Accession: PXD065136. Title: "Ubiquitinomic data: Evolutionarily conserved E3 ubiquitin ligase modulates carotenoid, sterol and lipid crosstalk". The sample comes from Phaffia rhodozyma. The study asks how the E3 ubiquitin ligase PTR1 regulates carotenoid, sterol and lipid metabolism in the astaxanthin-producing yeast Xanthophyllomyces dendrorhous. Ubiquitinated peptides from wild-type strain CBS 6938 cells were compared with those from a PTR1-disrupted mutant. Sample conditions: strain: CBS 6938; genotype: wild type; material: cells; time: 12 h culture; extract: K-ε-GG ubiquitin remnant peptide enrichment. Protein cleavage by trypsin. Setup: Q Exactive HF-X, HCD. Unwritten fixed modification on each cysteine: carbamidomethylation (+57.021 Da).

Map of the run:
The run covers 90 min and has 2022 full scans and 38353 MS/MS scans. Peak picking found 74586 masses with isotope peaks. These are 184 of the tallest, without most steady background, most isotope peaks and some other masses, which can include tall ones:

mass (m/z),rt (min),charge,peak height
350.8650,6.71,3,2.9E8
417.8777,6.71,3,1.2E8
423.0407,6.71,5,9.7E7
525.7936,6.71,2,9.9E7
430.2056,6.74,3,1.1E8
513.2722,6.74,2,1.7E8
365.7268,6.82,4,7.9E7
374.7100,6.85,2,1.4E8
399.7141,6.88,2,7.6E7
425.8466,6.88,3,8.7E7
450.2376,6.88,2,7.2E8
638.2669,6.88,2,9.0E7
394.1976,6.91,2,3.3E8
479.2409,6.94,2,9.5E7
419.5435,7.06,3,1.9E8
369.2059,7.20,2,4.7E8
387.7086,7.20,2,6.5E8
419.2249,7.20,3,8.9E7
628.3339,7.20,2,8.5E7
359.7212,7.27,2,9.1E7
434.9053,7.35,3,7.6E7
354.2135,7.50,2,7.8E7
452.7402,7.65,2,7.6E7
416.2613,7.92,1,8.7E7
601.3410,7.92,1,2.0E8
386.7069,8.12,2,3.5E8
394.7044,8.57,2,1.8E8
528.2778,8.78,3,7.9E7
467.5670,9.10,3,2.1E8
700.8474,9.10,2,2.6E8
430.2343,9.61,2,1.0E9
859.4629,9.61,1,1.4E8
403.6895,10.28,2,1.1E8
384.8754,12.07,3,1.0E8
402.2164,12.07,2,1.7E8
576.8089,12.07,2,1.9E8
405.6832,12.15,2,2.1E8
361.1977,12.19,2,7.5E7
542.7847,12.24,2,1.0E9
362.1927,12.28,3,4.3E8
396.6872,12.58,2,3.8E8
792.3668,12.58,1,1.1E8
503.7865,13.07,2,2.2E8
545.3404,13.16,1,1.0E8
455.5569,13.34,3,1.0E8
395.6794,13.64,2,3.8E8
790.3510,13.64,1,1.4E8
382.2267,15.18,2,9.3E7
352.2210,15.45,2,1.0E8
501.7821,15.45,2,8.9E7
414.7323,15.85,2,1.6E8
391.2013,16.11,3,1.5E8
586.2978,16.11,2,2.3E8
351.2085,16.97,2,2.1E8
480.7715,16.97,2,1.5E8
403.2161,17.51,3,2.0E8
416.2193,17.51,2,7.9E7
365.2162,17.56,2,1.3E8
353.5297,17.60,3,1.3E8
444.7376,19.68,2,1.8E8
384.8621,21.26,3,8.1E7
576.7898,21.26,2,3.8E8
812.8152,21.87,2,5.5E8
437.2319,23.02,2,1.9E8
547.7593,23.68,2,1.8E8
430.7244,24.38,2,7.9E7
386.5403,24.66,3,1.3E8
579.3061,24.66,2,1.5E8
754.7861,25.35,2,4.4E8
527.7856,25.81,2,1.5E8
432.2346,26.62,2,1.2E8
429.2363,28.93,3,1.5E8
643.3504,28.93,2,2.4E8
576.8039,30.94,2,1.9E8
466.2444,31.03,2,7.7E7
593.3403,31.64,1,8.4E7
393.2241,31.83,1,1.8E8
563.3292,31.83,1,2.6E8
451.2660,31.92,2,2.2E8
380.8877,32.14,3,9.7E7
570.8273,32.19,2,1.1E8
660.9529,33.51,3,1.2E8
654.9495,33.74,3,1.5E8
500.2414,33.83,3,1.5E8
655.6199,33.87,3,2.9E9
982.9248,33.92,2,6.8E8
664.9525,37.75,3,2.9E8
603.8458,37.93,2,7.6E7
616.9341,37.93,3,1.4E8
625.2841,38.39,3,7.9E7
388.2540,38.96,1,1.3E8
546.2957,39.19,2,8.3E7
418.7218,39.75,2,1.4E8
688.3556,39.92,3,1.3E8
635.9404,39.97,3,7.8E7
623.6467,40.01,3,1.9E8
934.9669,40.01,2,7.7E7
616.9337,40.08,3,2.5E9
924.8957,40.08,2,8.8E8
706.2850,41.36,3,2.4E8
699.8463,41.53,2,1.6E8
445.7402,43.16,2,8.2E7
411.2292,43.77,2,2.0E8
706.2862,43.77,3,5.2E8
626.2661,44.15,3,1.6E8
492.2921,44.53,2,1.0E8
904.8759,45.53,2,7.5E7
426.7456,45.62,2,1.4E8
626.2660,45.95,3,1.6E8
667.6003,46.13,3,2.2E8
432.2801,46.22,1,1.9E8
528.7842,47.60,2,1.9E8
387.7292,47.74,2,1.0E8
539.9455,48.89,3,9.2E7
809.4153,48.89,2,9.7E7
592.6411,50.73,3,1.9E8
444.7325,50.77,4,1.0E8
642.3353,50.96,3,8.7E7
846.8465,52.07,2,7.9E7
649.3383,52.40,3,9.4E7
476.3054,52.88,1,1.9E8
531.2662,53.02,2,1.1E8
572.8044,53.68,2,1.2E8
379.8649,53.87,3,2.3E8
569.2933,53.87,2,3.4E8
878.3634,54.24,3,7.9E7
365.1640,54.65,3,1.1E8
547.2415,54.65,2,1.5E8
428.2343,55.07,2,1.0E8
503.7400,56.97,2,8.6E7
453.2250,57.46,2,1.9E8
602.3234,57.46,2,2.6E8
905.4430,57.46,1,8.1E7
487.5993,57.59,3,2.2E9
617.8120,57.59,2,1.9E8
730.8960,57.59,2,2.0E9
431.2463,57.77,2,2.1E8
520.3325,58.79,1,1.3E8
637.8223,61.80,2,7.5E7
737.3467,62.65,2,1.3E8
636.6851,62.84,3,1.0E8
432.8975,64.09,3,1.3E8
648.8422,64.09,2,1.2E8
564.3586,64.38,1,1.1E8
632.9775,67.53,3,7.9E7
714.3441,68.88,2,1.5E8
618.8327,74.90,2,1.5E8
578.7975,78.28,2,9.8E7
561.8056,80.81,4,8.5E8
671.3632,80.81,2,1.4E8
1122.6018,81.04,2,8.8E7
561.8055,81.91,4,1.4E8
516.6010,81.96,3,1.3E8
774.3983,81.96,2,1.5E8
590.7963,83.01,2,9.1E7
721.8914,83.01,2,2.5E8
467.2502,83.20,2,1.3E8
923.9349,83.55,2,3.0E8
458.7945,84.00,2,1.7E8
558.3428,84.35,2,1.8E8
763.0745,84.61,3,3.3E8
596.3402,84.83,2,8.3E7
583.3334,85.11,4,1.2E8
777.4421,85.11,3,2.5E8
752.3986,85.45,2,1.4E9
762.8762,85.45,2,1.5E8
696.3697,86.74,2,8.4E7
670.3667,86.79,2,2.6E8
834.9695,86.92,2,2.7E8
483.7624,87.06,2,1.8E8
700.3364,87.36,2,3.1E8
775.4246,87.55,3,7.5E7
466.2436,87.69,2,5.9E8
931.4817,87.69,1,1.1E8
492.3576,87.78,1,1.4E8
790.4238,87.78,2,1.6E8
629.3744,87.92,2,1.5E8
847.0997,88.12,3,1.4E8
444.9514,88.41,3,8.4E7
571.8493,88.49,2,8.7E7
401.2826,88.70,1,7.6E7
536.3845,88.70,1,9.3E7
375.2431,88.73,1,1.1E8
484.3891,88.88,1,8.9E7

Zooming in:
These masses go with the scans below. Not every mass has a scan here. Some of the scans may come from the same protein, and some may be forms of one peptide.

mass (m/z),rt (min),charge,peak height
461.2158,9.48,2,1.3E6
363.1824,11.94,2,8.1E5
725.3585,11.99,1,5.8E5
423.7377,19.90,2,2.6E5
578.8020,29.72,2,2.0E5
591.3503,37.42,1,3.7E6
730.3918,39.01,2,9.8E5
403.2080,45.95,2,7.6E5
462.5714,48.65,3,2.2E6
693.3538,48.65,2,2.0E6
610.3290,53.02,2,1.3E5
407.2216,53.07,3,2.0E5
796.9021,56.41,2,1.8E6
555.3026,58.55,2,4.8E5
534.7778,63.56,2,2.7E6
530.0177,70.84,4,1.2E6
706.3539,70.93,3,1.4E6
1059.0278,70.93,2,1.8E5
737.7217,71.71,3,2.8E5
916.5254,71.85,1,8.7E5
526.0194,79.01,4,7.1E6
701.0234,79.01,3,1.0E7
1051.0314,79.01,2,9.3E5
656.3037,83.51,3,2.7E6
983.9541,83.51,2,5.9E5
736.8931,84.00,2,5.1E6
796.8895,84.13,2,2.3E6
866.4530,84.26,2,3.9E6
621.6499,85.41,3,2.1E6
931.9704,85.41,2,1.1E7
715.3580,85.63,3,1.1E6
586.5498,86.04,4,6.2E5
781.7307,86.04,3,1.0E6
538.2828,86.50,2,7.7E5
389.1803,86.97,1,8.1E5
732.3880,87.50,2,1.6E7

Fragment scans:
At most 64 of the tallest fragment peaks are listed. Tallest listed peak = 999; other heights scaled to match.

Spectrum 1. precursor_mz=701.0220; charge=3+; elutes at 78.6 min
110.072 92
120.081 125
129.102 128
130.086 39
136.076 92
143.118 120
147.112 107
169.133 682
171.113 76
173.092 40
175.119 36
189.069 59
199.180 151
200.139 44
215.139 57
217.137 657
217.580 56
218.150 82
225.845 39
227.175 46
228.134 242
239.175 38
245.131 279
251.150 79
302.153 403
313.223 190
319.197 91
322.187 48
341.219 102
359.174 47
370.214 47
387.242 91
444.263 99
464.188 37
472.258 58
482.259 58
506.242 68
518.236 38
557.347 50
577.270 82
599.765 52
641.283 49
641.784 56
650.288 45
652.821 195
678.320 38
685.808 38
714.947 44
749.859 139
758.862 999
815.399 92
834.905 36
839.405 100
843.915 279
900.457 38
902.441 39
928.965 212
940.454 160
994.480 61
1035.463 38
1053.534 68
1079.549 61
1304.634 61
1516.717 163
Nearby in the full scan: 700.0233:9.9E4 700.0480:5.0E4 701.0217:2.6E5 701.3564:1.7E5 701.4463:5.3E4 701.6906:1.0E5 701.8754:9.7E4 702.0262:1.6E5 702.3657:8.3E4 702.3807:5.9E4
Marked peaks:
ion	m/z
y1	147.112
y2	218.150
y3	319.197
y4	482.259
y7	839.405
y8	940.454
y9	1053.534
y12	1304.634
y12++	652.821
y14	1516.717
y14++	758.862
y15++	815.399
y16++	843.915
y17++	900.457
y18++	928.965
y19++	994.480
b2	245.131
b3	302.153
b5	472.258
y1-H2O	129.102
y1-NH3	130.086
y2-H2O	200.139
y14-H2O++	749.859
y16-H2O++	834.905
a2	217.137
a5	444.263
int(GL-CO)	143.118
int(GL)	171.113
int(TA)	173.092
int(MG)	189.069
int(LT)	215.139
int(GLG)	228.134
int(HL)	251.150
int(GLGL)	341.219
int(MGLG)	359.174
int(PDGGH)	464.188
int(PDGGHL)	577.270
H immonium	110.072
Y immonium	136.076
Matches:
- LMGLGLPDGGHLTHGYYTAK, 99%
Protein: Serine hydroxymethyltransferase (A0A0F7SJC7, Phaffia rhodozyma)

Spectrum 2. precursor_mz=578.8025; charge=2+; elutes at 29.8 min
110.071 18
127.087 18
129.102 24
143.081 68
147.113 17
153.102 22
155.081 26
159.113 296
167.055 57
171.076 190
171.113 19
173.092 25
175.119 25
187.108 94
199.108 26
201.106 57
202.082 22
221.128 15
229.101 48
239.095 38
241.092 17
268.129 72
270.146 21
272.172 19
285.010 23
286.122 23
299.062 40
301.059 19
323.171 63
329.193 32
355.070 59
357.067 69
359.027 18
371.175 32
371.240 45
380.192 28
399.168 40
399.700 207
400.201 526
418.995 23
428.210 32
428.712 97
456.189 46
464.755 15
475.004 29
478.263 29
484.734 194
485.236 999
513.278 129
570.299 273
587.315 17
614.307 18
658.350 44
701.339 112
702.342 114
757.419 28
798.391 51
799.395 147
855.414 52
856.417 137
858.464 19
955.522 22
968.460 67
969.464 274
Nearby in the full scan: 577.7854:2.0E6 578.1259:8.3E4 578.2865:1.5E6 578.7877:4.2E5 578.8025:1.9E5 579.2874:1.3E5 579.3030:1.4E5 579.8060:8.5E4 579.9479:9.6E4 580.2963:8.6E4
Marked peaks:
ion	m/z
y1	175.119
y3	371.240
y5	587.315
y6	658.350
y7	757.419
y8	858.464
y9	955.522
y9++	478.263
b2	202.082
Matches:
- SNPTVATDPVR, 90%
Protein: Uncharacterized protein (A0A0F7SRS1, Phaffia rhodozyma)

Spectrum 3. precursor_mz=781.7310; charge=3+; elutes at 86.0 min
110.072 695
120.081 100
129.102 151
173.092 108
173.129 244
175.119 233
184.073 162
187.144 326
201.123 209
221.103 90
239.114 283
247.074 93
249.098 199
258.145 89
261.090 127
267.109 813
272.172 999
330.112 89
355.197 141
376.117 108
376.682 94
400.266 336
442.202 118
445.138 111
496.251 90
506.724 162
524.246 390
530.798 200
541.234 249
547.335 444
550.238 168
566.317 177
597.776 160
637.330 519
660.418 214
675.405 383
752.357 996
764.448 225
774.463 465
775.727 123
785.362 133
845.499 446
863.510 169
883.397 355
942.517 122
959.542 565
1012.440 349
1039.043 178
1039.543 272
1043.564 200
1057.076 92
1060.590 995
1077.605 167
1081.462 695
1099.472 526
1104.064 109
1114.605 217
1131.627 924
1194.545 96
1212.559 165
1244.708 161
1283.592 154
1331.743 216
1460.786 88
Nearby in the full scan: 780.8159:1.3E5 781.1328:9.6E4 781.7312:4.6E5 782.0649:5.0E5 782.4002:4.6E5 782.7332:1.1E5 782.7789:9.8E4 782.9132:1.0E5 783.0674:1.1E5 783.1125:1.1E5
Marked peaks:
ion	m/z
y1	175.119
y2	272.172
y3	400.266
y4	547.335
y5	660.418
y6	774.463
y7	845.499
y8	959.542
y9	1060.590
y9++	530.798
y10	1131.627
y10++	566.317
y11	1244.708
y12	1331.743
y13	1460.786
y19++	1039.043
b2	267.109
b5	524.246
b6	637.330
b7	752.357
b7++	376.682
b8	883.397
b8++	442.202
b9	1012.440
b9++	506.724
b10	1099.472
b10++	550.238
b11	1212.559
b12	1283.592
b15++	785.362
y8-NH3	942.517
y9-NH3	1043.564
y10-NH3	1114.605
b2-H2O	249.098
b10-H2O	1081.462
b10-H2O++	541.234
b11-H2O	1194.545
b11-H2O++	597.776
a2	239.114
a5	496.251
prec-H2O+++	775.727
int(AT)	173.092
int(SL-CO)	173.129
int(SL)	201.123
int(DM)	247.074
int(SGL)	258.145
int(ME)	261.090
int(DME)	376.117
H immonium	110.072
F immonium	120.081
y19++ iso1	1039.543
Matches:
- HESGLIDMESLATNANLFKPR, 99%
Protein: Serine hydroxymethyltransferase (A0A0F7SJC7, Phaffia rhodozyma)

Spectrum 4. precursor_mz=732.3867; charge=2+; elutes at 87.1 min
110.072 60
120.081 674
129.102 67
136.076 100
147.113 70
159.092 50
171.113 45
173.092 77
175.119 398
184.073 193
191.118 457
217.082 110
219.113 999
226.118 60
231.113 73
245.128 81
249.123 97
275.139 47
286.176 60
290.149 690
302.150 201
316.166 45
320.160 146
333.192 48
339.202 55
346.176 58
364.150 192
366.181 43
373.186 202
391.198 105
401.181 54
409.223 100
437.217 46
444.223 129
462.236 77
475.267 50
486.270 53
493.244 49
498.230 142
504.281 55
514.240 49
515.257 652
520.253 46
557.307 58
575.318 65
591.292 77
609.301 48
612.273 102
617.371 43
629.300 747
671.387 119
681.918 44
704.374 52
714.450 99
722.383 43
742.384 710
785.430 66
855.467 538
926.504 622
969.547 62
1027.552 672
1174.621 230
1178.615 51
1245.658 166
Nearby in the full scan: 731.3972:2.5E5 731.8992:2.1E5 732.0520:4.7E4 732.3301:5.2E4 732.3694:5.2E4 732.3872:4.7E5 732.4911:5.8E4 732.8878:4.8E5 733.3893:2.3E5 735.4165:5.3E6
Marked peaks:
ion	m/z
y1	175.119
y4	515.257
y5	629.300
y6	742.384
y7	855.467
y8	926.504
y9	1027.552
y11	1245.658
b2	219.113
b3	290.149
b4	437.217
b6	609.301
b7	722.383
b11	1174.621
y3-NH3	401.181
y4-NH3	498.230
y5-NH3	612.273
b5-H2O	520.253
b6-H2O	591.292
b7-H2O	704.374
a2	191.118
a4	409.223
int(TA)	173.092
int(PQ)	226.118
int(FT-H2O)	231.113
int(FT)	249.123
int(TAL)	286.176
int(AFT-H2O)	302.150
int(AFT)	320.160
int(AAFT)	391.198
F immonium	120.081
Matches:
- FAAFTALLNPQDR, 99%
Protein: Serine hydroxymethyltransferase (A0A0F7SJC7, Phaffia rhodozyma)

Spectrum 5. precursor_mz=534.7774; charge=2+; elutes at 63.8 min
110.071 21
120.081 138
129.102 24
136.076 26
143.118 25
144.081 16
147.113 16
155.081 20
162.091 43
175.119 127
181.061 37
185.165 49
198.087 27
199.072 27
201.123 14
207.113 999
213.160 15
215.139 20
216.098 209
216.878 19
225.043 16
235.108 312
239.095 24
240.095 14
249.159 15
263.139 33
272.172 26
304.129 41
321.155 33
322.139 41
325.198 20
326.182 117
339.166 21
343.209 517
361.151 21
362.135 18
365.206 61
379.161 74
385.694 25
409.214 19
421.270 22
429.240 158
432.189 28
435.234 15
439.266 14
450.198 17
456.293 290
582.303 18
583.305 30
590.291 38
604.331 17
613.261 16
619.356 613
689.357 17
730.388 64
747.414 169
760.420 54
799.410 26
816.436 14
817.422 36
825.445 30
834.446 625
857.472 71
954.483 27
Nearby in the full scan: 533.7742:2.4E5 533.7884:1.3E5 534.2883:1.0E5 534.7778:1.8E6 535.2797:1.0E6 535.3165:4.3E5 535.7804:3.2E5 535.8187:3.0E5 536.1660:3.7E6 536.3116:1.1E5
Marked peaks:
ion	m/z
y1	175.119
y3	343.209
y4	456.293
y5	619.356
y6	747.414
y7	834.446
b2	235.108
b3	322.139
b4	450.198
b5	613.261
y3-H2O	325.198
y3-NH3	326.182
y4-NH3	439.266
y6-NH3	730.388
y7-H2O	816.436
y7-NH3	817.422
y7-NH3++	409.214
b3-H2O	304.129
b4-H2O	432.189
a2	207.113
int(SQ-H2O)	198.087
int(SQ)	216.098
int(SQY-H2O)	361.151
int(SQY)	379.161
F immonium	120.081
Y immonium	136.076
Matches:
- SFSQYIPAR, 99%
Protein: Uncharacterized protein (A0A0F7SRS1, Phaffia rhodozyma)

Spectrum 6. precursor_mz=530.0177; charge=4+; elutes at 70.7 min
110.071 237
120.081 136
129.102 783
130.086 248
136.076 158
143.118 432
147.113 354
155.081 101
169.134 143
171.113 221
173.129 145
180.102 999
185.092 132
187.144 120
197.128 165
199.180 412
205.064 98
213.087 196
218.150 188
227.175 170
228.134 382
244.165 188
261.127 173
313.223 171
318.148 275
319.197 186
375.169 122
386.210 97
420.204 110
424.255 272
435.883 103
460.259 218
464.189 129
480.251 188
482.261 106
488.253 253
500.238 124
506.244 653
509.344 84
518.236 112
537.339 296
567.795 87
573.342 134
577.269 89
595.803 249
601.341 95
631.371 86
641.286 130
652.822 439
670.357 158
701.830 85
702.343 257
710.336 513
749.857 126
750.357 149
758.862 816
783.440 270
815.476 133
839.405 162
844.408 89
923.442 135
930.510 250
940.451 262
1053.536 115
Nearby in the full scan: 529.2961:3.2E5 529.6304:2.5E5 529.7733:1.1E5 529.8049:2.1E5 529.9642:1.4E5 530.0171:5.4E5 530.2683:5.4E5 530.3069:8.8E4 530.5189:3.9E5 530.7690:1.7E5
Compared with scan 1, the neutral mass is about 16.00 Da heavier. The peaks in common include that scan's y2, y3, y4, y7, y8, y9, y12++ and y14++. Shifted by that mass: scan 1's b2 to 261.127, b3 to 318.148, b5 to 488.253.
Marked peaks:
ion	m/z
y1	147.113
y2	218.150
y3	319.197
y4	482.261
y6	702.343
y7	839.405
y7++	420.204
y8	940.451
y9	1053.536
y10++	595.803
y12++	652.822
y13++	710.336
y14++	758.862
y14+++	506.244
b2	261.127
b3	318.148
b5	488.253
b6	601.341
y1-H2O	129.102
y1-NH3	130.086
y14-H2O++	749.857
b2-CH4SO	197.128
b5-CH4SO	424.255
b6-CH4SO	537.339
a5	460.259
a6	573.342
int(GL-CO)	143.118
int(GL)	171.113
int(PD-CO)	185.092
int(M(+15.99)G)	205.064
int(PD)	213.087
int(GLG)	228.134
int(M(+15.99)GLG)	375.169
int(PDGGH)	464.189
int(PDGGHL)	577.269
H immonium	110.071
Y immonium	136.076
y14-H2O++ iso1	750.357
Matches:
- LM(+15.99)GLGLPDGGHLTHGYYTAK, 99%
Protein: Serine hydroxymethyltransferase (A0A0F7SJC7, Phaffia rhodozyma)

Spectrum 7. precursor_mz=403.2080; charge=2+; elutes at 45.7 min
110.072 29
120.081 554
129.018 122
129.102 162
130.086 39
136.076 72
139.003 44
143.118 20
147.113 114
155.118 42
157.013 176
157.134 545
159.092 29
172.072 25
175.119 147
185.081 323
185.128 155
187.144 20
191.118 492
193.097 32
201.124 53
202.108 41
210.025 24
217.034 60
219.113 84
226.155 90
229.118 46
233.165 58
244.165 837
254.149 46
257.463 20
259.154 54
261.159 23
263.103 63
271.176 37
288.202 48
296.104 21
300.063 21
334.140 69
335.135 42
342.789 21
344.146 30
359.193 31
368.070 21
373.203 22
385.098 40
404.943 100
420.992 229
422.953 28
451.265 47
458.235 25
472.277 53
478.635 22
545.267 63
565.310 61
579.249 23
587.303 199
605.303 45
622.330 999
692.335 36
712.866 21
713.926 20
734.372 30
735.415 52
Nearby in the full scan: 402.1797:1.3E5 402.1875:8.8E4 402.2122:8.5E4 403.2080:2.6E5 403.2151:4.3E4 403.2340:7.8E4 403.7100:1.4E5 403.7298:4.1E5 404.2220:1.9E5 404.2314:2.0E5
Marked peaks:
ion	m/z
y1	147.113
y2	244.165
y3	359.193
y4	472.277
y5	587.303
y6	734.372
b2	219.113
b3	334.140
y1-H2O	129.102
y1-NH3	130.086
y2-H2O	226.155
a2	191.118
int(DLD)	344.146
F immonium	120.081
Matches:
- AFDLDPK, 99%
Protein: Serine hydroxymethyltransferase (A0A0F7SJC7, Phaffia rhodozyma)

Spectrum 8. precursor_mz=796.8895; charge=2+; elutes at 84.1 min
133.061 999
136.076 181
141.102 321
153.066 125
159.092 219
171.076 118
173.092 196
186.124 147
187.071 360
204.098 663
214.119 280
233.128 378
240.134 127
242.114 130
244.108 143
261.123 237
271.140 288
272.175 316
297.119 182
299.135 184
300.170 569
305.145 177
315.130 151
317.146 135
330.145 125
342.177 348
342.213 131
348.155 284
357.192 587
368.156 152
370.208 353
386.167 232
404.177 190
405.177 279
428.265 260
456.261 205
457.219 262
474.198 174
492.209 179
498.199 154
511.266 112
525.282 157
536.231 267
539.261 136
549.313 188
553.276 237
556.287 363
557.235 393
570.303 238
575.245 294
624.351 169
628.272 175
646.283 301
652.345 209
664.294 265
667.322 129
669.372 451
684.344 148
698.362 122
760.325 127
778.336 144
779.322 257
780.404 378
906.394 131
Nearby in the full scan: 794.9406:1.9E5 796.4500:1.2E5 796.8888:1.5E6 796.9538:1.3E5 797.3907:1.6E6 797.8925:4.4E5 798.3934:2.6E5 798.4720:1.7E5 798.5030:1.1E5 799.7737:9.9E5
Marked peaks:
ion	m/z
y1	133.061
y2	204.098
y3	305.145
y6	536.231
b2	300.170
b3	357.192
b4	456.261
b5	570.303
b6	669.372
y2-NH3	187.071
y8-H2O	778.336
y8-NH3	779.322
y9-H2O	906.394
b5-NH3	553.276
b6-NH3	652.345
b7-NH3	780.404
a2	272.175
a4	428.265
int(TA)	173.092
int(VN-CO)	186.124
int(VN)	214.119
int(PY-CO)	233.128
int(WG)	244.108
int(PY)	261.123
int(GVN)	271.140
int(GSTA)	317.146
int(PYS-H2O)	330.145
int(NVQ)	342.177
int(PYS)	348.155
int(GVNV)	370.208
int(PYSG)	405.177
int(WGVN)	457.219
int(PYSGS)	492.209
Y immonium	136.076
W immonium	159.092
Matches:
- IWGVNVQPYSGSTAN, 99%
Protein: Serine hydroxymethyltransferase (A0A0F7SJC7, Phaffia rhodozyma)

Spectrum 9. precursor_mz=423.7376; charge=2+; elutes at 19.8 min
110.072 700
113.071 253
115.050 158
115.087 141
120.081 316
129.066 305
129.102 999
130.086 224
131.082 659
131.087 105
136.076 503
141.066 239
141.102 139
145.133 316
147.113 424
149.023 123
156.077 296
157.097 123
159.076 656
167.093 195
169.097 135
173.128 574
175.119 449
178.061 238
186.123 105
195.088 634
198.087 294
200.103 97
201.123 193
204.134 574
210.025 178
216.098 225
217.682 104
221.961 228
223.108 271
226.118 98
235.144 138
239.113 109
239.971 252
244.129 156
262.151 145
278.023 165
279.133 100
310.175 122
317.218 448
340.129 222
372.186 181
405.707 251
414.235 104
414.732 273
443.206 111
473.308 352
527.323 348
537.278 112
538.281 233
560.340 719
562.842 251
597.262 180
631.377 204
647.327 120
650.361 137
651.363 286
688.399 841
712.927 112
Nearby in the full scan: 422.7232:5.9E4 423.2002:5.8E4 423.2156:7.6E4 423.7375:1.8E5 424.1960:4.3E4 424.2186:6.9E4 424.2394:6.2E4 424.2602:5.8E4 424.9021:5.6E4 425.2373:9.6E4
Marked peaks:
ion	m/z
y1	147.113
y2	204.134
y3	317.218
y5	473.308
y6	560.340
y7	631.377
y8	688.399
b2	159.076
b3	216.098
y1-H2O	129.102
y1-NH3	130.086
y2-H2O	186.123
b2-H2O	141.066
b3-H2O	198.087
a2	131.082
prec-H2O++	414.732
int(SGV-H2O)	226.118
int(SGV)	244.129
Matches:
- GTGASGVLGK, 98%
Protein: U4 u6 small nuclear ribonucleoprotein prp31 (A0A0F7SH78, Phaffia rhodozyma)

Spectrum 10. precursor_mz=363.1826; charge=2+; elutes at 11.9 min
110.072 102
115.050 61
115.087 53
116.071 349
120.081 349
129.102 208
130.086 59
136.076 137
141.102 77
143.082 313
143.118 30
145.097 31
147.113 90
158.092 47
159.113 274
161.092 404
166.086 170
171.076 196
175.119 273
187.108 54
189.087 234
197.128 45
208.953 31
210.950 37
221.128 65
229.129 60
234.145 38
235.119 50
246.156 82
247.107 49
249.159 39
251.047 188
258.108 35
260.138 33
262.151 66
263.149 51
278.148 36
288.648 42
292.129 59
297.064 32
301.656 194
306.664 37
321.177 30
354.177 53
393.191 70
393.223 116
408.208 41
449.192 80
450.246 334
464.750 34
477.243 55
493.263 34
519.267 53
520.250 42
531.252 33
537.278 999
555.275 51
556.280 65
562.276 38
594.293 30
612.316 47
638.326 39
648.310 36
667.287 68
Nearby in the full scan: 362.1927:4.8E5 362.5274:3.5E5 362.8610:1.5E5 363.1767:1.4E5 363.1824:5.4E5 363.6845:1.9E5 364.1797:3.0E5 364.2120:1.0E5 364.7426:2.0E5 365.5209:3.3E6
Marked peaks:
ion	m/z
y1	175.119
y2	246.156
y3	393.223
y4	450.246
y5	537.278
y6	638.326
b2	189.087
y1-NH3	158.092
y2-NH3	229.129
y5-H2O	519.267
y5-NH3	520.250
y5-H2O++	260.138
b2-H2O	171.076
b3-H2O	258.108
a2	161.092
prec-H2O++	354.177
int(SGF)	292.129
F immonium	120.081
Matches:
- STSGFAR, 99%
Protein: Uncharacterized protein (A0A0F7SRS1, Phaffia rhodozyma)

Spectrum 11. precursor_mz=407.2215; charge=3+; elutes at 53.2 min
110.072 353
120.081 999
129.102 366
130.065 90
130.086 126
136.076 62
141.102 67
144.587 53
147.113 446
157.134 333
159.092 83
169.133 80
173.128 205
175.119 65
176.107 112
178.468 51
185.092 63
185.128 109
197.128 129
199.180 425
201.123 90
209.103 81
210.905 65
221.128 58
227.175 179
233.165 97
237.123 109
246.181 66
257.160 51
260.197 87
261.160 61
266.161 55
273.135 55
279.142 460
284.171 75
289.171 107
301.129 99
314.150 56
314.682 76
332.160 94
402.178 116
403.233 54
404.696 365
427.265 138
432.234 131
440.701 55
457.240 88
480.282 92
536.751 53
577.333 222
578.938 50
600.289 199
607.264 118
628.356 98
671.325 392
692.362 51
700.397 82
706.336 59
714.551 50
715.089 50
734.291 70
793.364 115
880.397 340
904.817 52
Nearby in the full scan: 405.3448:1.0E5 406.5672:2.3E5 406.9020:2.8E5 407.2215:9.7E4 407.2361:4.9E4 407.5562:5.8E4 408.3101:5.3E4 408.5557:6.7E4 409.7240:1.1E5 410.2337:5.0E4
Marked peaks:
ion	m/z
y1	147.113
y2	284.171
y4	607.264
y5	706.336
y6	793.364
y7	880.397
y7++	440.701
b2	227.175
y1-H2O	129.102
y1-NH3	130.086
y2-H2O	266.161
a2	199.180
H immonium	110.072
Y immonium	136.076
Matches:
- LLISSVCYHK, 99%
Protein: RNA polymerase II transcription factor B subunit 3 (A0A0F7SNV3, Phaffia rhodozyma)

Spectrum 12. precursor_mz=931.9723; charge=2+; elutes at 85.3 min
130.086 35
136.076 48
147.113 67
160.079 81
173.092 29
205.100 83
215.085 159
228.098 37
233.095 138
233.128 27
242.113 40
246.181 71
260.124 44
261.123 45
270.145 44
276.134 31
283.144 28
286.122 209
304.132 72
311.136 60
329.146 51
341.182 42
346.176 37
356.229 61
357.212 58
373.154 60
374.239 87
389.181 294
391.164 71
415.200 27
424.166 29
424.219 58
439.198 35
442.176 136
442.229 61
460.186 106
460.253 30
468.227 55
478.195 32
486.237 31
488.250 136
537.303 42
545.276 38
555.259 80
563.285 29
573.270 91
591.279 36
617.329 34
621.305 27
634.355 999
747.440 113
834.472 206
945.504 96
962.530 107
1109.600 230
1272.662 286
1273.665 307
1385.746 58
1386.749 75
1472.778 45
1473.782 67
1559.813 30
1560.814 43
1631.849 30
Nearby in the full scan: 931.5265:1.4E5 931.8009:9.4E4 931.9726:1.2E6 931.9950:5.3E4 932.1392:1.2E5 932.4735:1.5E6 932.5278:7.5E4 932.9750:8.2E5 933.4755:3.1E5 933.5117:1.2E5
Marked peaks:
ion	m/z
y1	147.113
y2	246.181
y3	374.239
y4	537.303
y5	634.355
y6	747.440
y7	834.472
y8	962.530
y9	1109.600
y10	1272.662
y11	1385.746
y12	1472.778
y13	1559.813
b2	233.095
b3	304.132
b4	391.164
b5	478.195
b6	591.279
y1-NH3	130.086
y3-H2O	356.229
y3-NH3	357.212
y5-NH3	617.329
y8-NH3	945.504
b2-H2O	215.085
b3-H2O	286.122
b4-H2O	373.154
b5-H2O	460.186
b6-H2O	573.270
a2	205.100
a3	276.134
a6	563.285
int(TA)	173.092
int(PY-CO)	233.128
int(TAS-H2O)	242.113
int(TAS)	260.124
int(PY)	261.123
int(PYQ)	389.181
int(YFQ)	439.198
int(PYQV)	488.250
Y immonium	136.076
y10 iso1	1273.665
y11 iso1	1386.749
y12 iso1	1473.782
y13 iso1	1560.814
Matches:
- MTASSIYFQSLPYQVK, 99%
Protein: Serine hydroxymethyltransferase (A0A0F7SJC7, Phaffia rhodozyma)

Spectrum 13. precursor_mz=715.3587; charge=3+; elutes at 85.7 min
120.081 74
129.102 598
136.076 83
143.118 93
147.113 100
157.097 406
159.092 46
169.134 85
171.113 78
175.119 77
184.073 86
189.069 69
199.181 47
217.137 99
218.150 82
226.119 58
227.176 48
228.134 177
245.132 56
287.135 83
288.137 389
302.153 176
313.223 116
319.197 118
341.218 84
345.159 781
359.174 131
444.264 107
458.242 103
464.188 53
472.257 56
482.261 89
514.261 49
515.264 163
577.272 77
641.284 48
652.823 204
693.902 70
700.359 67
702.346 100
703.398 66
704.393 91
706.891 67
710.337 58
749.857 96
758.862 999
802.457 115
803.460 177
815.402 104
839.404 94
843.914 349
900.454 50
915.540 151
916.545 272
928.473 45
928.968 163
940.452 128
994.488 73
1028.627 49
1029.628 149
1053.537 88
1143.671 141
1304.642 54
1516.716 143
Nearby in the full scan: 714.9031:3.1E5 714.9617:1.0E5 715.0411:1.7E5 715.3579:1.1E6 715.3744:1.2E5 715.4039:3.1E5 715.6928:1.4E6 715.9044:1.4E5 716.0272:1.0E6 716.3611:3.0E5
Against scan 1, the neutral mass is about 43.01 Da heavier. The peaks in common include that scan's y12++, y14, y14++, y15++, y16++, y17++, y18++ and y19++. Shifted by that mass: scan 1's b2 to 288.137, b3 to 345.159, b5 to 515.264.
Marked peaks:
ion	m/z
y1	147.113
y2	218.150
y3	319.197
y4	482.261
y6	702.346
y7	839.404
y8	940.452
y9	1053.537
y12	1304.642
y12++	652.823
y13++	710.337
y14	1516.716
y14++	758.862
y15++	815.402
y16++	843.914
y17++	900.454
y18++	928.968
y19++	994.488
b1	157.097
b2	288.137
b3	345.159
b4	458.242
b5	515.264
y14-H2O++	749.857
a1	129.102
int(GL-CO)	143.118
int(GL)	171.113
int(MG)	189.069
int(GLG)	228.134
int(MGL)	302.153
int(GLGL)	341.218
int(MGLG)	359.174
int(PDGGH)	464.188
int(PDGGHL)	577.272
Y immonium	136.076
Matches:
- (+43.01)-LMGLGLPDGGHLTHGYYTAK, 90%
Protein: Serine hydroxymethyltransferase (A0A0F7SJC7, Phaffia rhodozyma)

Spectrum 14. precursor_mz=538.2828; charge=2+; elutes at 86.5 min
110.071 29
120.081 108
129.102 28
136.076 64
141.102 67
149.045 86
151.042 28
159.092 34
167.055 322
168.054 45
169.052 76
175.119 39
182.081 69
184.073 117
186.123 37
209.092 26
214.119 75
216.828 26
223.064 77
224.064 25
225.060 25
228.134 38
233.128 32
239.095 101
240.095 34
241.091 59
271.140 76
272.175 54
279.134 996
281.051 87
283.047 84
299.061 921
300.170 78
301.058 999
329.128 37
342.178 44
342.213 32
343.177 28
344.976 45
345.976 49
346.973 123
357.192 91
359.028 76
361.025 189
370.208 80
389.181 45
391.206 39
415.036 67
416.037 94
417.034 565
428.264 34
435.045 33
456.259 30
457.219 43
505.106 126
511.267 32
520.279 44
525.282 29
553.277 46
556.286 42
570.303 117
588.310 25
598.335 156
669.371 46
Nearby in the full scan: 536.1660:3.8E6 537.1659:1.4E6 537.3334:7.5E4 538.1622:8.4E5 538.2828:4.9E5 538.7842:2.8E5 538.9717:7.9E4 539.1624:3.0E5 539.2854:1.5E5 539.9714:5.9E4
Against scan 8, this peptide measures about 517.21 Da lighter. Recurring here: that scan's b2, b3, b4, b5 and b6.
Marked peaks:
ion	m/z
y1	182.081
y2	279.134
b2	300.170
b3	357.192
b4	456.259
b5	570.303
b6	669.371
y3-H2O	389.181
b5-NH3	553.277
a2	272.175
a4	428.264
int(GVN)	271.140
int(NVQ)	342.178
int(WGV)	343.177
int(GVNV)	370.208
int(WGVN)	457.219
Y immonium	136.076
W immonium	159.092
Matches:
- IWGVNVQPY, 99%
Protein: Serine hydroxymethyltransferase (A0A0F7SJC7, Phaffia rhodozyma)

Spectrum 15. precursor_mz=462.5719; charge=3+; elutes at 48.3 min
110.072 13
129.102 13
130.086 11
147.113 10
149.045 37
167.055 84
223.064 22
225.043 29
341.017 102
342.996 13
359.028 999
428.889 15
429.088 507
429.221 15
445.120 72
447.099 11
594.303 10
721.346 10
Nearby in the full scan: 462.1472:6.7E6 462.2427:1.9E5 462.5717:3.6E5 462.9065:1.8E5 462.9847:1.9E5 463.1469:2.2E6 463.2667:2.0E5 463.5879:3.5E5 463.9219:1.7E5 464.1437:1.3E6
Marked peaks:
ion	m/z
y1	147.113
y11++	594.303
y12+++	428.889
y1-H2O	129.102
y1-NH3	130.086
H immonium	110.072
y12+++ iso1	429.221
Matches:
- TPACNVHLFGAAK, 60%
- other, 40%
Protein: U4 u6 small nuclear ribonucleoprotein prp31 (A0A0F7SH78, Phaffia rhodozyma), if the peptide is right

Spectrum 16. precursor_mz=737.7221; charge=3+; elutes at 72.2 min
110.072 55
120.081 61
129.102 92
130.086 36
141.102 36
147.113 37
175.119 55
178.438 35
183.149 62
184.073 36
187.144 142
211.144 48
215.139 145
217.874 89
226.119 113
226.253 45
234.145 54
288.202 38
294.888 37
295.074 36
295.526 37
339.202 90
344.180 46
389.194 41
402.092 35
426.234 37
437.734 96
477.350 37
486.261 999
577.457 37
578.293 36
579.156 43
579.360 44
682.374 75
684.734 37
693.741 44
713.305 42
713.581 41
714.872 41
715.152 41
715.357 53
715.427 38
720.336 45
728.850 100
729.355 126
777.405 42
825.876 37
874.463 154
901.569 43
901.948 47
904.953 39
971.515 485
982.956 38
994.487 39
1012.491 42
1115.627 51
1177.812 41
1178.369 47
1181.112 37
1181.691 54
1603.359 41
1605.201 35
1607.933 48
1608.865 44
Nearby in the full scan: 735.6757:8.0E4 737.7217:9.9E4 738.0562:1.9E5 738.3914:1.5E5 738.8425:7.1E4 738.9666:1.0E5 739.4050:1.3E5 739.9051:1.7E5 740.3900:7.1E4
Marked peaks:
ion	m/z
y1	147.113
y2	234.145
y8	777.405
y9	874.463
y9++	437.734
y10	971.515
y10++	486.261
b2	215.139
b3	344.180
b6	682.374
y1-H2O	129.102
y1-NH3	130.086
b10-H2O	1012.491
a2	187.144
int(PL-CO)	183.149
int(PL)	211.144
int(PQ)	226.119
int(PQI)	339.202
int(PQIS)	426.234
Matches:
- TLEPQISSSSPLPPANSASLSK, 90%
Protein: Uncharacterized protein (A0A0F7SRS1, Phaffia rhodozyma)

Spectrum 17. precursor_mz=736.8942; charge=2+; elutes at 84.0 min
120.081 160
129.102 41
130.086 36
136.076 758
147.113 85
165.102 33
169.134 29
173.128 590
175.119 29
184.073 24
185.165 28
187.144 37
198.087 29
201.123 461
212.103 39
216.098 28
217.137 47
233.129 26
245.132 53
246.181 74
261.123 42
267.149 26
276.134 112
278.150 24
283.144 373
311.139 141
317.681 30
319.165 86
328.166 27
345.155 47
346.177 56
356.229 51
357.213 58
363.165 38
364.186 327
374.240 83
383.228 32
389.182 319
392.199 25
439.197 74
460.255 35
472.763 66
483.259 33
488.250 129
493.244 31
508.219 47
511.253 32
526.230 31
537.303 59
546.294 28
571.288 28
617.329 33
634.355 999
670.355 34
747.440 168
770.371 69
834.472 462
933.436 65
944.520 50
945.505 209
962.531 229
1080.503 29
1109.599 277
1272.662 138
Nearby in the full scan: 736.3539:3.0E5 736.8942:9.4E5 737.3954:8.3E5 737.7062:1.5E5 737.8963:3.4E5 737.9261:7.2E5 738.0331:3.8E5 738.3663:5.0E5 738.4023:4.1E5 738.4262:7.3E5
Relative to scan 12, this peptide measures about 390.16 Da lighter. Recurring here: that scan's y3, y4, y5, y6, y7, y8, y9 and y10. Shifted by that mass: scan 12's b6 to 201.123 (b2 here).
Marked peaks:
ion	m/z
y1	147.113
y2	246.181
y3	374.240
y4	537.303
y5	634.355
y6	747.440
y7	834.472
y8	962.531
y9	1109.599
y10	1272.662
b2	201.123
b3	364.186
b4	511.253
y1-H2O	129.102
y1-NH3	130.086
y3-H2O	356.229
y3-NH3	357.213
y5-NH3	617.329
y8-H2O	944.520
y8-NH3	945.505
y8-H2O++	472.763
y9-H2O++	546.294
b3-H2O	346.177
b4-H2O	493.244
a2	173.128
a4	483.259
int(QS-H2O)	198.087
int(QS)	216.098
int(PY-CO)	233.129
int(PY)	261.123
int(FQ)	276.134
int(YF-CO)	283.144
int(YF)	311.139
int(FQS-H2O)	345.155
int(FQS)	363.165
int(PYQ)	389.182
int(YFQ)	439.197
int(PYQV)	488.250
int(YFQS)	526.230
F immonium	120.081
Y immonium	136.076
Matches:
- SIYFQSLPYQVK, 99%
Protein: Serine hydroxymethyltransferase (A0A0F7SJC7, Phaffia rhodozyma)

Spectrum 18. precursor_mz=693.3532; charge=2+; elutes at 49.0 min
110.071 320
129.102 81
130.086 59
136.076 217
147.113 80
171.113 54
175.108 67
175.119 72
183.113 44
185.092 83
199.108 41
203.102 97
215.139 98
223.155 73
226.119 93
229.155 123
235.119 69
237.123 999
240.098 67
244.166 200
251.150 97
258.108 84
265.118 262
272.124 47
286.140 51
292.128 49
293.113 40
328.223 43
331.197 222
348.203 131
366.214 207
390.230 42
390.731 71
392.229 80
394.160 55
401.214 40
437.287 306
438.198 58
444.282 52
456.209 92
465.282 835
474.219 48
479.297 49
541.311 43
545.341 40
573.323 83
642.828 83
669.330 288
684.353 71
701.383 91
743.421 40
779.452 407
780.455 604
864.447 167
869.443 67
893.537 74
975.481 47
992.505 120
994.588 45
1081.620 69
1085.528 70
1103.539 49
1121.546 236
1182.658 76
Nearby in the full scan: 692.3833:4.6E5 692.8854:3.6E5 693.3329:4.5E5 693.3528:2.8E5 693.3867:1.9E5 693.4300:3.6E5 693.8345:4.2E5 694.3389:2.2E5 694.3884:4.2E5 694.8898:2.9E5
Marked peaks:
ion	m/z
y1	147.113
y7	743.421
y12++	642.828
b2	199.108
y1-H2O	129.102
y1-NH3	130.086
a2	171.113
prec-H2O++	684.353
H immonium	110.071
Matches:
- TPACNVHLFGAAK, 90%
Protein: U4 u6 small nuclear ribonucleoprotein prp31 (A0A0F7SH78, Phaffia rhodozyma)

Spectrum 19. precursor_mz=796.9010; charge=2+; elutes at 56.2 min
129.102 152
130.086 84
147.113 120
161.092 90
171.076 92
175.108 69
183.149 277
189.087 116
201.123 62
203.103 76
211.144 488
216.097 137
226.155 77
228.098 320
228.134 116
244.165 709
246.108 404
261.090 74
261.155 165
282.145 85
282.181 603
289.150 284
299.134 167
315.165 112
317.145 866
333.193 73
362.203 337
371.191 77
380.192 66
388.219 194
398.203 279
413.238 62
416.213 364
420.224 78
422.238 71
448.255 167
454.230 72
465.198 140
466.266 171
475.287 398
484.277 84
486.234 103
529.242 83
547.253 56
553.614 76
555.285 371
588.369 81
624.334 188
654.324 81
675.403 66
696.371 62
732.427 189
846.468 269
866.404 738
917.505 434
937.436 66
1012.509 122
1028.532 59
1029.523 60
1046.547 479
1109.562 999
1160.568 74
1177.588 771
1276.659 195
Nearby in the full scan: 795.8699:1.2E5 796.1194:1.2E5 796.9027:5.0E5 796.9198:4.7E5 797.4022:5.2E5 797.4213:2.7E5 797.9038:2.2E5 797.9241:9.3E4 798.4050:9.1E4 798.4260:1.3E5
Marked peaks:
ion	m/z
y1	147.113
y2	261.155
y3	362.203
y4	475.287
y5	588.369
y6	675.403
y7	732.427
y8	846.468
y9	917.505
y10	1046.547
y11	1177.588
y12	1276.659
b2	189.087
b3	246.108
b4	317.145
b5	416.213
b6	547.253
y1-H2O	129.102
y1-NH3	130.086
y10-H2O	1028.532
y10-NH3	1029.523
y11-NH3	1160.568
b2-H2O	171.076
b3-H2O	228.098
b4-H2O	299.134
b5-H2O	398.203
b6-H2O	529.242
a2	161.092
a4	289.150
a5	388.219
int(SI)	201.123
int(TN)	216.097
int(GAV)	228.134
int(ME)	261.090
int(SGAV)	315.165
Matches:
- TSGAVMEANGSILTNK, 99%
Protein: Serine hydroxymethyltransferase (A0A0F7SJC7, Phaffia rhodozyma)

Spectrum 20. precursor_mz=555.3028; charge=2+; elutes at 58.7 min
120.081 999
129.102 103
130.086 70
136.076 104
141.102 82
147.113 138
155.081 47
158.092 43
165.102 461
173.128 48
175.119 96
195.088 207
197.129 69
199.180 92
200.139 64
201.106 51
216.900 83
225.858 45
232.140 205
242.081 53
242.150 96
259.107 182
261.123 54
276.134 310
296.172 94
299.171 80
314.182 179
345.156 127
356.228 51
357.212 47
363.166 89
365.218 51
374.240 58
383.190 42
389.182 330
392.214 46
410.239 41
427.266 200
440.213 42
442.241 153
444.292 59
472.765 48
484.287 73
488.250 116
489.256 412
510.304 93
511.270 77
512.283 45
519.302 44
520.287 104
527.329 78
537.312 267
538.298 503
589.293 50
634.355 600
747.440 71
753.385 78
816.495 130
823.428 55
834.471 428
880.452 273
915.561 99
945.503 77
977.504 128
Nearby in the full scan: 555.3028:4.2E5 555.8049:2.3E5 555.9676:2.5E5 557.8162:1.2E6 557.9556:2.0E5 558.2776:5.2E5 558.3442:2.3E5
Against scan 17, this peptide measures about 363.18 Da lighter. The peaks in common include scan 17's y1, y3, y5, y6 and y7.
Marked peaks:
ion	m/z
y1	147.113
y3	374.240
y5	634.355
y6	747.440
y7	834.471
b2	276.134
b3	363.166
y1-H2O	129.102
y1-NH3	130.086
y3-H2O	356.228
y3-NH3	357.212
y8-NH3	945.503
y8-H2O++	472.765
b2-NH3	259.107
b3-H2O	345.156
int(PY)	261.123
int(PYQ)	389.182
int(PYQV)	488.250
F immonium	120.081
Y immonium	136.076
Matches:
- FQSLPYQVK, 99%
Protein: Serine hydroxymethyltransferase (A0A0F7SJC7, Phaffia rhodozyma)

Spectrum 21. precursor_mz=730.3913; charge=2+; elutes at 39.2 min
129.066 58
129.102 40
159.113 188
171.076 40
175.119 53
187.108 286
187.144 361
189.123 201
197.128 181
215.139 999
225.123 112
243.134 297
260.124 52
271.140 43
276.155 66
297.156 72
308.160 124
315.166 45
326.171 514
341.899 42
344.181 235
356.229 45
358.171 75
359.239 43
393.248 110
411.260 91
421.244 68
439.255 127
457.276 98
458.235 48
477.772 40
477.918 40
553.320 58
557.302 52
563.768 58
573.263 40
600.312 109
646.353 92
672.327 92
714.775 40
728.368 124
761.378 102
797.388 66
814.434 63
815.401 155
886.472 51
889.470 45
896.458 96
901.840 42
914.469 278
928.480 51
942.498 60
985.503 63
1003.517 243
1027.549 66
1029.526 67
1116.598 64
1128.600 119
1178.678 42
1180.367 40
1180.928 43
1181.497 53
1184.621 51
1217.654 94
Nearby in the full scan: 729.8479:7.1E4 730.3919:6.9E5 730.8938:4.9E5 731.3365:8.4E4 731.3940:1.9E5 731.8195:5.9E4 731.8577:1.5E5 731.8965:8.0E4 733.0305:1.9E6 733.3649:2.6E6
Marked peaks: none
Matches: not identified

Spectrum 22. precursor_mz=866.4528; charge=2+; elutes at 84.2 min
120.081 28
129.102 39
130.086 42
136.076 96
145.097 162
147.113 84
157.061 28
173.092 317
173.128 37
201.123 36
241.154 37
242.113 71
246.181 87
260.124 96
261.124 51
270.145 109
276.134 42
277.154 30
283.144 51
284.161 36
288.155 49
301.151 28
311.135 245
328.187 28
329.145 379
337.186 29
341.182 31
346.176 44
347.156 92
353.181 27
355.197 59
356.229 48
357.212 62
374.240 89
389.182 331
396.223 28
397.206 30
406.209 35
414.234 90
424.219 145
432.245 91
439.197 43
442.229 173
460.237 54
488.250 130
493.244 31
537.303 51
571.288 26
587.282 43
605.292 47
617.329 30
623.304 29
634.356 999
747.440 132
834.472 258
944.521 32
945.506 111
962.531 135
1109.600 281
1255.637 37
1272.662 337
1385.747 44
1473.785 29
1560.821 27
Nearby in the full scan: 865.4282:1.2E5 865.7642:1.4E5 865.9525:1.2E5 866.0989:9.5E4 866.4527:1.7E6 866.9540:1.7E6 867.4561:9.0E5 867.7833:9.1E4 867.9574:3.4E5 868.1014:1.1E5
Against scan 12, the neutral mass is about 131.04 Da lighter. Shared peaks include that scan's y4, y5, y6, y7, y8, y9, y10 and y11. Moved by the same mass: that scan's b3 to 173.092 (b2 here), b4 to 260.124 (b3 here), b5 to 347.156 (b4 here), b6 to 460.237 (b5 here).
Marked peaks:
ion	m/z
y1	147.113
y2	246.181
y3	374.240
y4	537.303
y5	634.356
y6	747.440
y7	834.472
y8	962.531
y9	1109.600
y10	1272.662
y11	1385.747
b2	173.092
b3	260.124
b4	347.156
b5	460.237
b6	623.304
y1-H2O	129.102
y1-NH3	130.086
y3-H2O	356.229
y3-NH3	357.212
y5-NH3	617.329
y8-H2O	944.521
y8-NH3	945.506
y10-NH3	1255.637
b3-H2O	242.113
b4-H2O	329.145
b5-H2O	442.229
b6-H2O	605.292
a2	145.097
a5	432.245
int(SI-CO)	173.128
int(SI)	201.123
int(PY)	261.124
int(SSI-H2O)	270.145
int(FQ)	276.134
int(IY)	277.154
int(SSI)	288.155
int(PYQ)	389.182
int(YFQ)	439.197
int(PYQV)	488.250
F immonium	120.081
Y immonium	136.076
Matches:
- TASSIYFQSLPYQVK, 99%
Protein: Serine hydroxymethyltransferase (A0A0F7SJC7, Phaffia rhodozyma)

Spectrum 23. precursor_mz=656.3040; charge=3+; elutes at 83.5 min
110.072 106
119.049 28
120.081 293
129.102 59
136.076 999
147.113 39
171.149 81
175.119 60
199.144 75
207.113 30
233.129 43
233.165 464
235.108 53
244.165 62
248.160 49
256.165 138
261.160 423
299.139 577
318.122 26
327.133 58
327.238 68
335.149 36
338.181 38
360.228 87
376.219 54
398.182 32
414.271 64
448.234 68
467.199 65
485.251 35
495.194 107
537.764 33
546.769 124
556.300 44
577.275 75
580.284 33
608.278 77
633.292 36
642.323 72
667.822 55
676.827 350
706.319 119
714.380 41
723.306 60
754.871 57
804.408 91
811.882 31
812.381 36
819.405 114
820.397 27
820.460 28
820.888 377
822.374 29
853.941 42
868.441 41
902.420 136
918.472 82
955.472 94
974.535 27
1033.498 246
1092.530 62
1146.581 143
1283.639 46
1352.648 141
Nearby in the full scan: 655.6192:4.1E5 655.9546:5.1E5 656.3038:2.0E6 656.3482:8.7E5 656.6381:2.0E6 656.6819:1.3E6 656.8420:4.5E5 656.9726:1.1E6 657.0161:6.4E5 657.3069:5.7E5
Marked peaks:
ion	m/z
y1	175.119
y2	335.149
y3	448.234
y4	577.275
y5	706.319
y6	819.405
y7	918.472
y8	1033.498
y9	1146.581
y10	1283.639
y10++	642.323
y14++	820.888
y15++	902.420
b2	327.133
y2-NH3	318.122
y14-H2O++	811.882
y14-NH3++	812.381
a2	299.139
H immonium	110.072
Y immonium	136.076
Matches:
- YYGGNEHIDVLEELCR, 99%
Protein: Serine hydroxymethyltransferase (A0A0F7SJC7, Phaffia rhodozyma)
Further peaks fit a co-eluting peptide: FLVVGVPYHSSYLEGATK (3+), giving y1 147.113, y2 248.160, b2 261.160, b3 360.228, y4 376.219, y8 868.441, y9 955.472, y10 1092.530, y12 1352.648

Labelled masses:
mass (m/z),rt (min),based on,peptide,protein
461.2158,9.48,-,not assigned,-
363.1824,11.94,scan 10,STSGFAR,Uncharacterized protein (A0A0F7SRS1)
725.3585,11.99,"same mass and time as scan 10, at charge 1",STSGFAR,Uncharacterized protein (A0A0F7SRS1)
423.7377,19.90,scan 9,GTGASGVLGK,U4 u6 small nuclear ribonucleoprotein prp31 (A0A0F7SH78)
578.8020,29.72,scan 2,SNPTVATDPVR,Uncharacterized protein (A0A0F7SRS1)
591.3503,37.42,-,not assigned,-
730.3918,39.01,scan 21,not assigned,-
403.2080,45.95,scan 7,AFDLDPK,Serine hydroxymethyltransferase (A0A0F7SJC7)
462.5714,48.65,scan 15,TPACNVHLFGAAK (uncertain),"U4 u6 small nuclear ribonucleoprotein prp31 (A0A0F7SH78), if the peptide is right"
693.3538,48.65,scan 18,TPACNVHLFGAAK,U4 u6 small nuclear ribonucleoprotein prp31 (A0A0F7SH78)
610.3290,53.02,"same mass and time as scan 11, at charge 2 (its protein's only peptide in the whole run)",LLISSVCYHK,RNA polymerase II transcription factor B subunit 3 (A0A0F7SNV3) (rests on one peptide)
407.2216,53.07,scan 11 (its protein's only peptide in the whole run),LLISSVCYHK,RNA polymerase II transcription factor B subunit 3 (A0A0F7SNV3) (rests on one peptide)
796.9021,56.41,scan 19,TSGAVMEANGSILTNK,Serine hydroxymethyltransferase (A0A0F7SJC7)
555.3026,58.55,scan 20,FQSLPYQVK,Serine hydroxymethyltransferase (A0A0F7SJC7)
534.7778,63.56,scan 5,SFSQYIPAR,Uncharacterized protein (A0A0F7SRS1)
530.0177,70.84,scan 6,LM(+15.99)GLGLPDGGHLTHGYYTAK,Serine hydroxymethyltransferase (A0A0F7SJC7)
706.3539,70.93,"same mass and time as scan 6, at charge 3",LM(+15.99)GLGLPDGGHLTHGYYTAK,Serine hydroxymethyltransferase (A0A0F7SJC7)
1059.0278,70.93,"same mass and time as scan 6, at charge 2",LM(+15.99)GLGLPDGGHLTHGYYTAK,Serine hydroxymethyltransferase (A0A0F7SJC7)
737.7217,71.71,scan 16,TLEPQISSSSPLPPANSASLSK,Uncharacterized protein (A0A0F7SRS1)
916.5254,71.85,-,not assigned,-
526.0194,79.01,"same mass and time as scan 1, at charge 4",LMGLGLPDGGHLTHGYYTAK,Serine hydroxymethyltransferase (A0A0F7SJC7)
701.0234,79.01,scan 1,LMGLGLPDGGHLTHGYYTAK,Serine hydroxymethyltransferase (A0A0F7SJC7)
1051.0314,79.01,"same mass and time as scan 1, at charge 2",LMGLGLPDGGHLTHGYYTAK,Serine hydroxymethyltransferase (A0A0F7SJC7)
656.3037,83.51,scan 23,YYGGNEHIDVLEELCR,Serine hydroxymethyltransferase (A0A0F7SJC7)
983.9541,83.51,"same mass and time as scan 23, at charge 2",YYGGNEHIDVLEELCR,Serine hydroxymethyltransferase (A0A0F7SJC7)
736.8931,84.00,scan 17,SIYFQSLPYQVK,Serine hydroxymethyltransferase (A0A0F7SJC7)
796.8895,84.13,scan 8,IWGVNVQPYSGSTAN,Serine hydroxymethyltransferase (A0A0F7SJC7)
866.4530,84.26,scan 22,TASSIYFQSLPYQVK,Serine hydroxymethyltransferase (A0A0F7SJC7)
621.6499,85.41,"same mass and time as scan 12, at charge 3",MTASSIYFQSLPYQVK,Serine hydroxymethyltransferase (A0A0F7SJC7)
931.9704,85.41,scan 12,MTASSIYFQSLPYQVK,Serine hydroxymethyltransferase (A0A0F7SJC7)
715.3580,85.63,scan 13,(+43.01)-LMGLGLPDGGHLTHGYYTAK,Serine hydroxymethyltransferase (A0A0F7SJC7)
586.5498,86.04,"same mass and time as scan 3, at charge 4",HESGLIDMESLATNANLFKPR,Serine hydroxymethyltransferase (A0A0F7SJC7)
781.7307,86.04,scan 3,HESGLIDMESLATNANLFKPR,Serine hydroxymethyltransferase (A0A0F7SJC7)
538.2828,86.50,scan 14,IWGVNVQPY,Serine hydroxymethyltransferase (A0A0F7SJC7)
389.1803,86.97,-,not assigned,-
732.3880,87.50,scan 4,FAAFTALLNPQDR,Serine hydroxymethyltransferase (A0A0F7SJC7)

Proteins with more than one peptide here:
- Scans 1, 3, 4, 6, 7, 8, 12, 13, 14, 17, 19, 20, 22 and 23: 12 peptides of Serine hydroxymethyltransferase (A0A0F7SJC7, Phaffia rhodozyma). These scans cover residues 82-97, 107-122, 128-182 and 185-221 of its 507 residues.
- Scans 2, 5, 10 and 16: 4 peptides of Uncharacterized protein (A0A0F7SRS1, Phaffia rhodozyma). These scans cover residues 53-63, 93-108 and 192-213 of its 294 residues.
- Scans 9 and 18: 2 peptides of U4 u6 small nuclear ribonucleoprotein prp31 (A0A0F7SH78, Phaffia rhodozyma). These scans cover residues 310-322 and 556-565 of its 565 residues. Scan 15 may belong here too.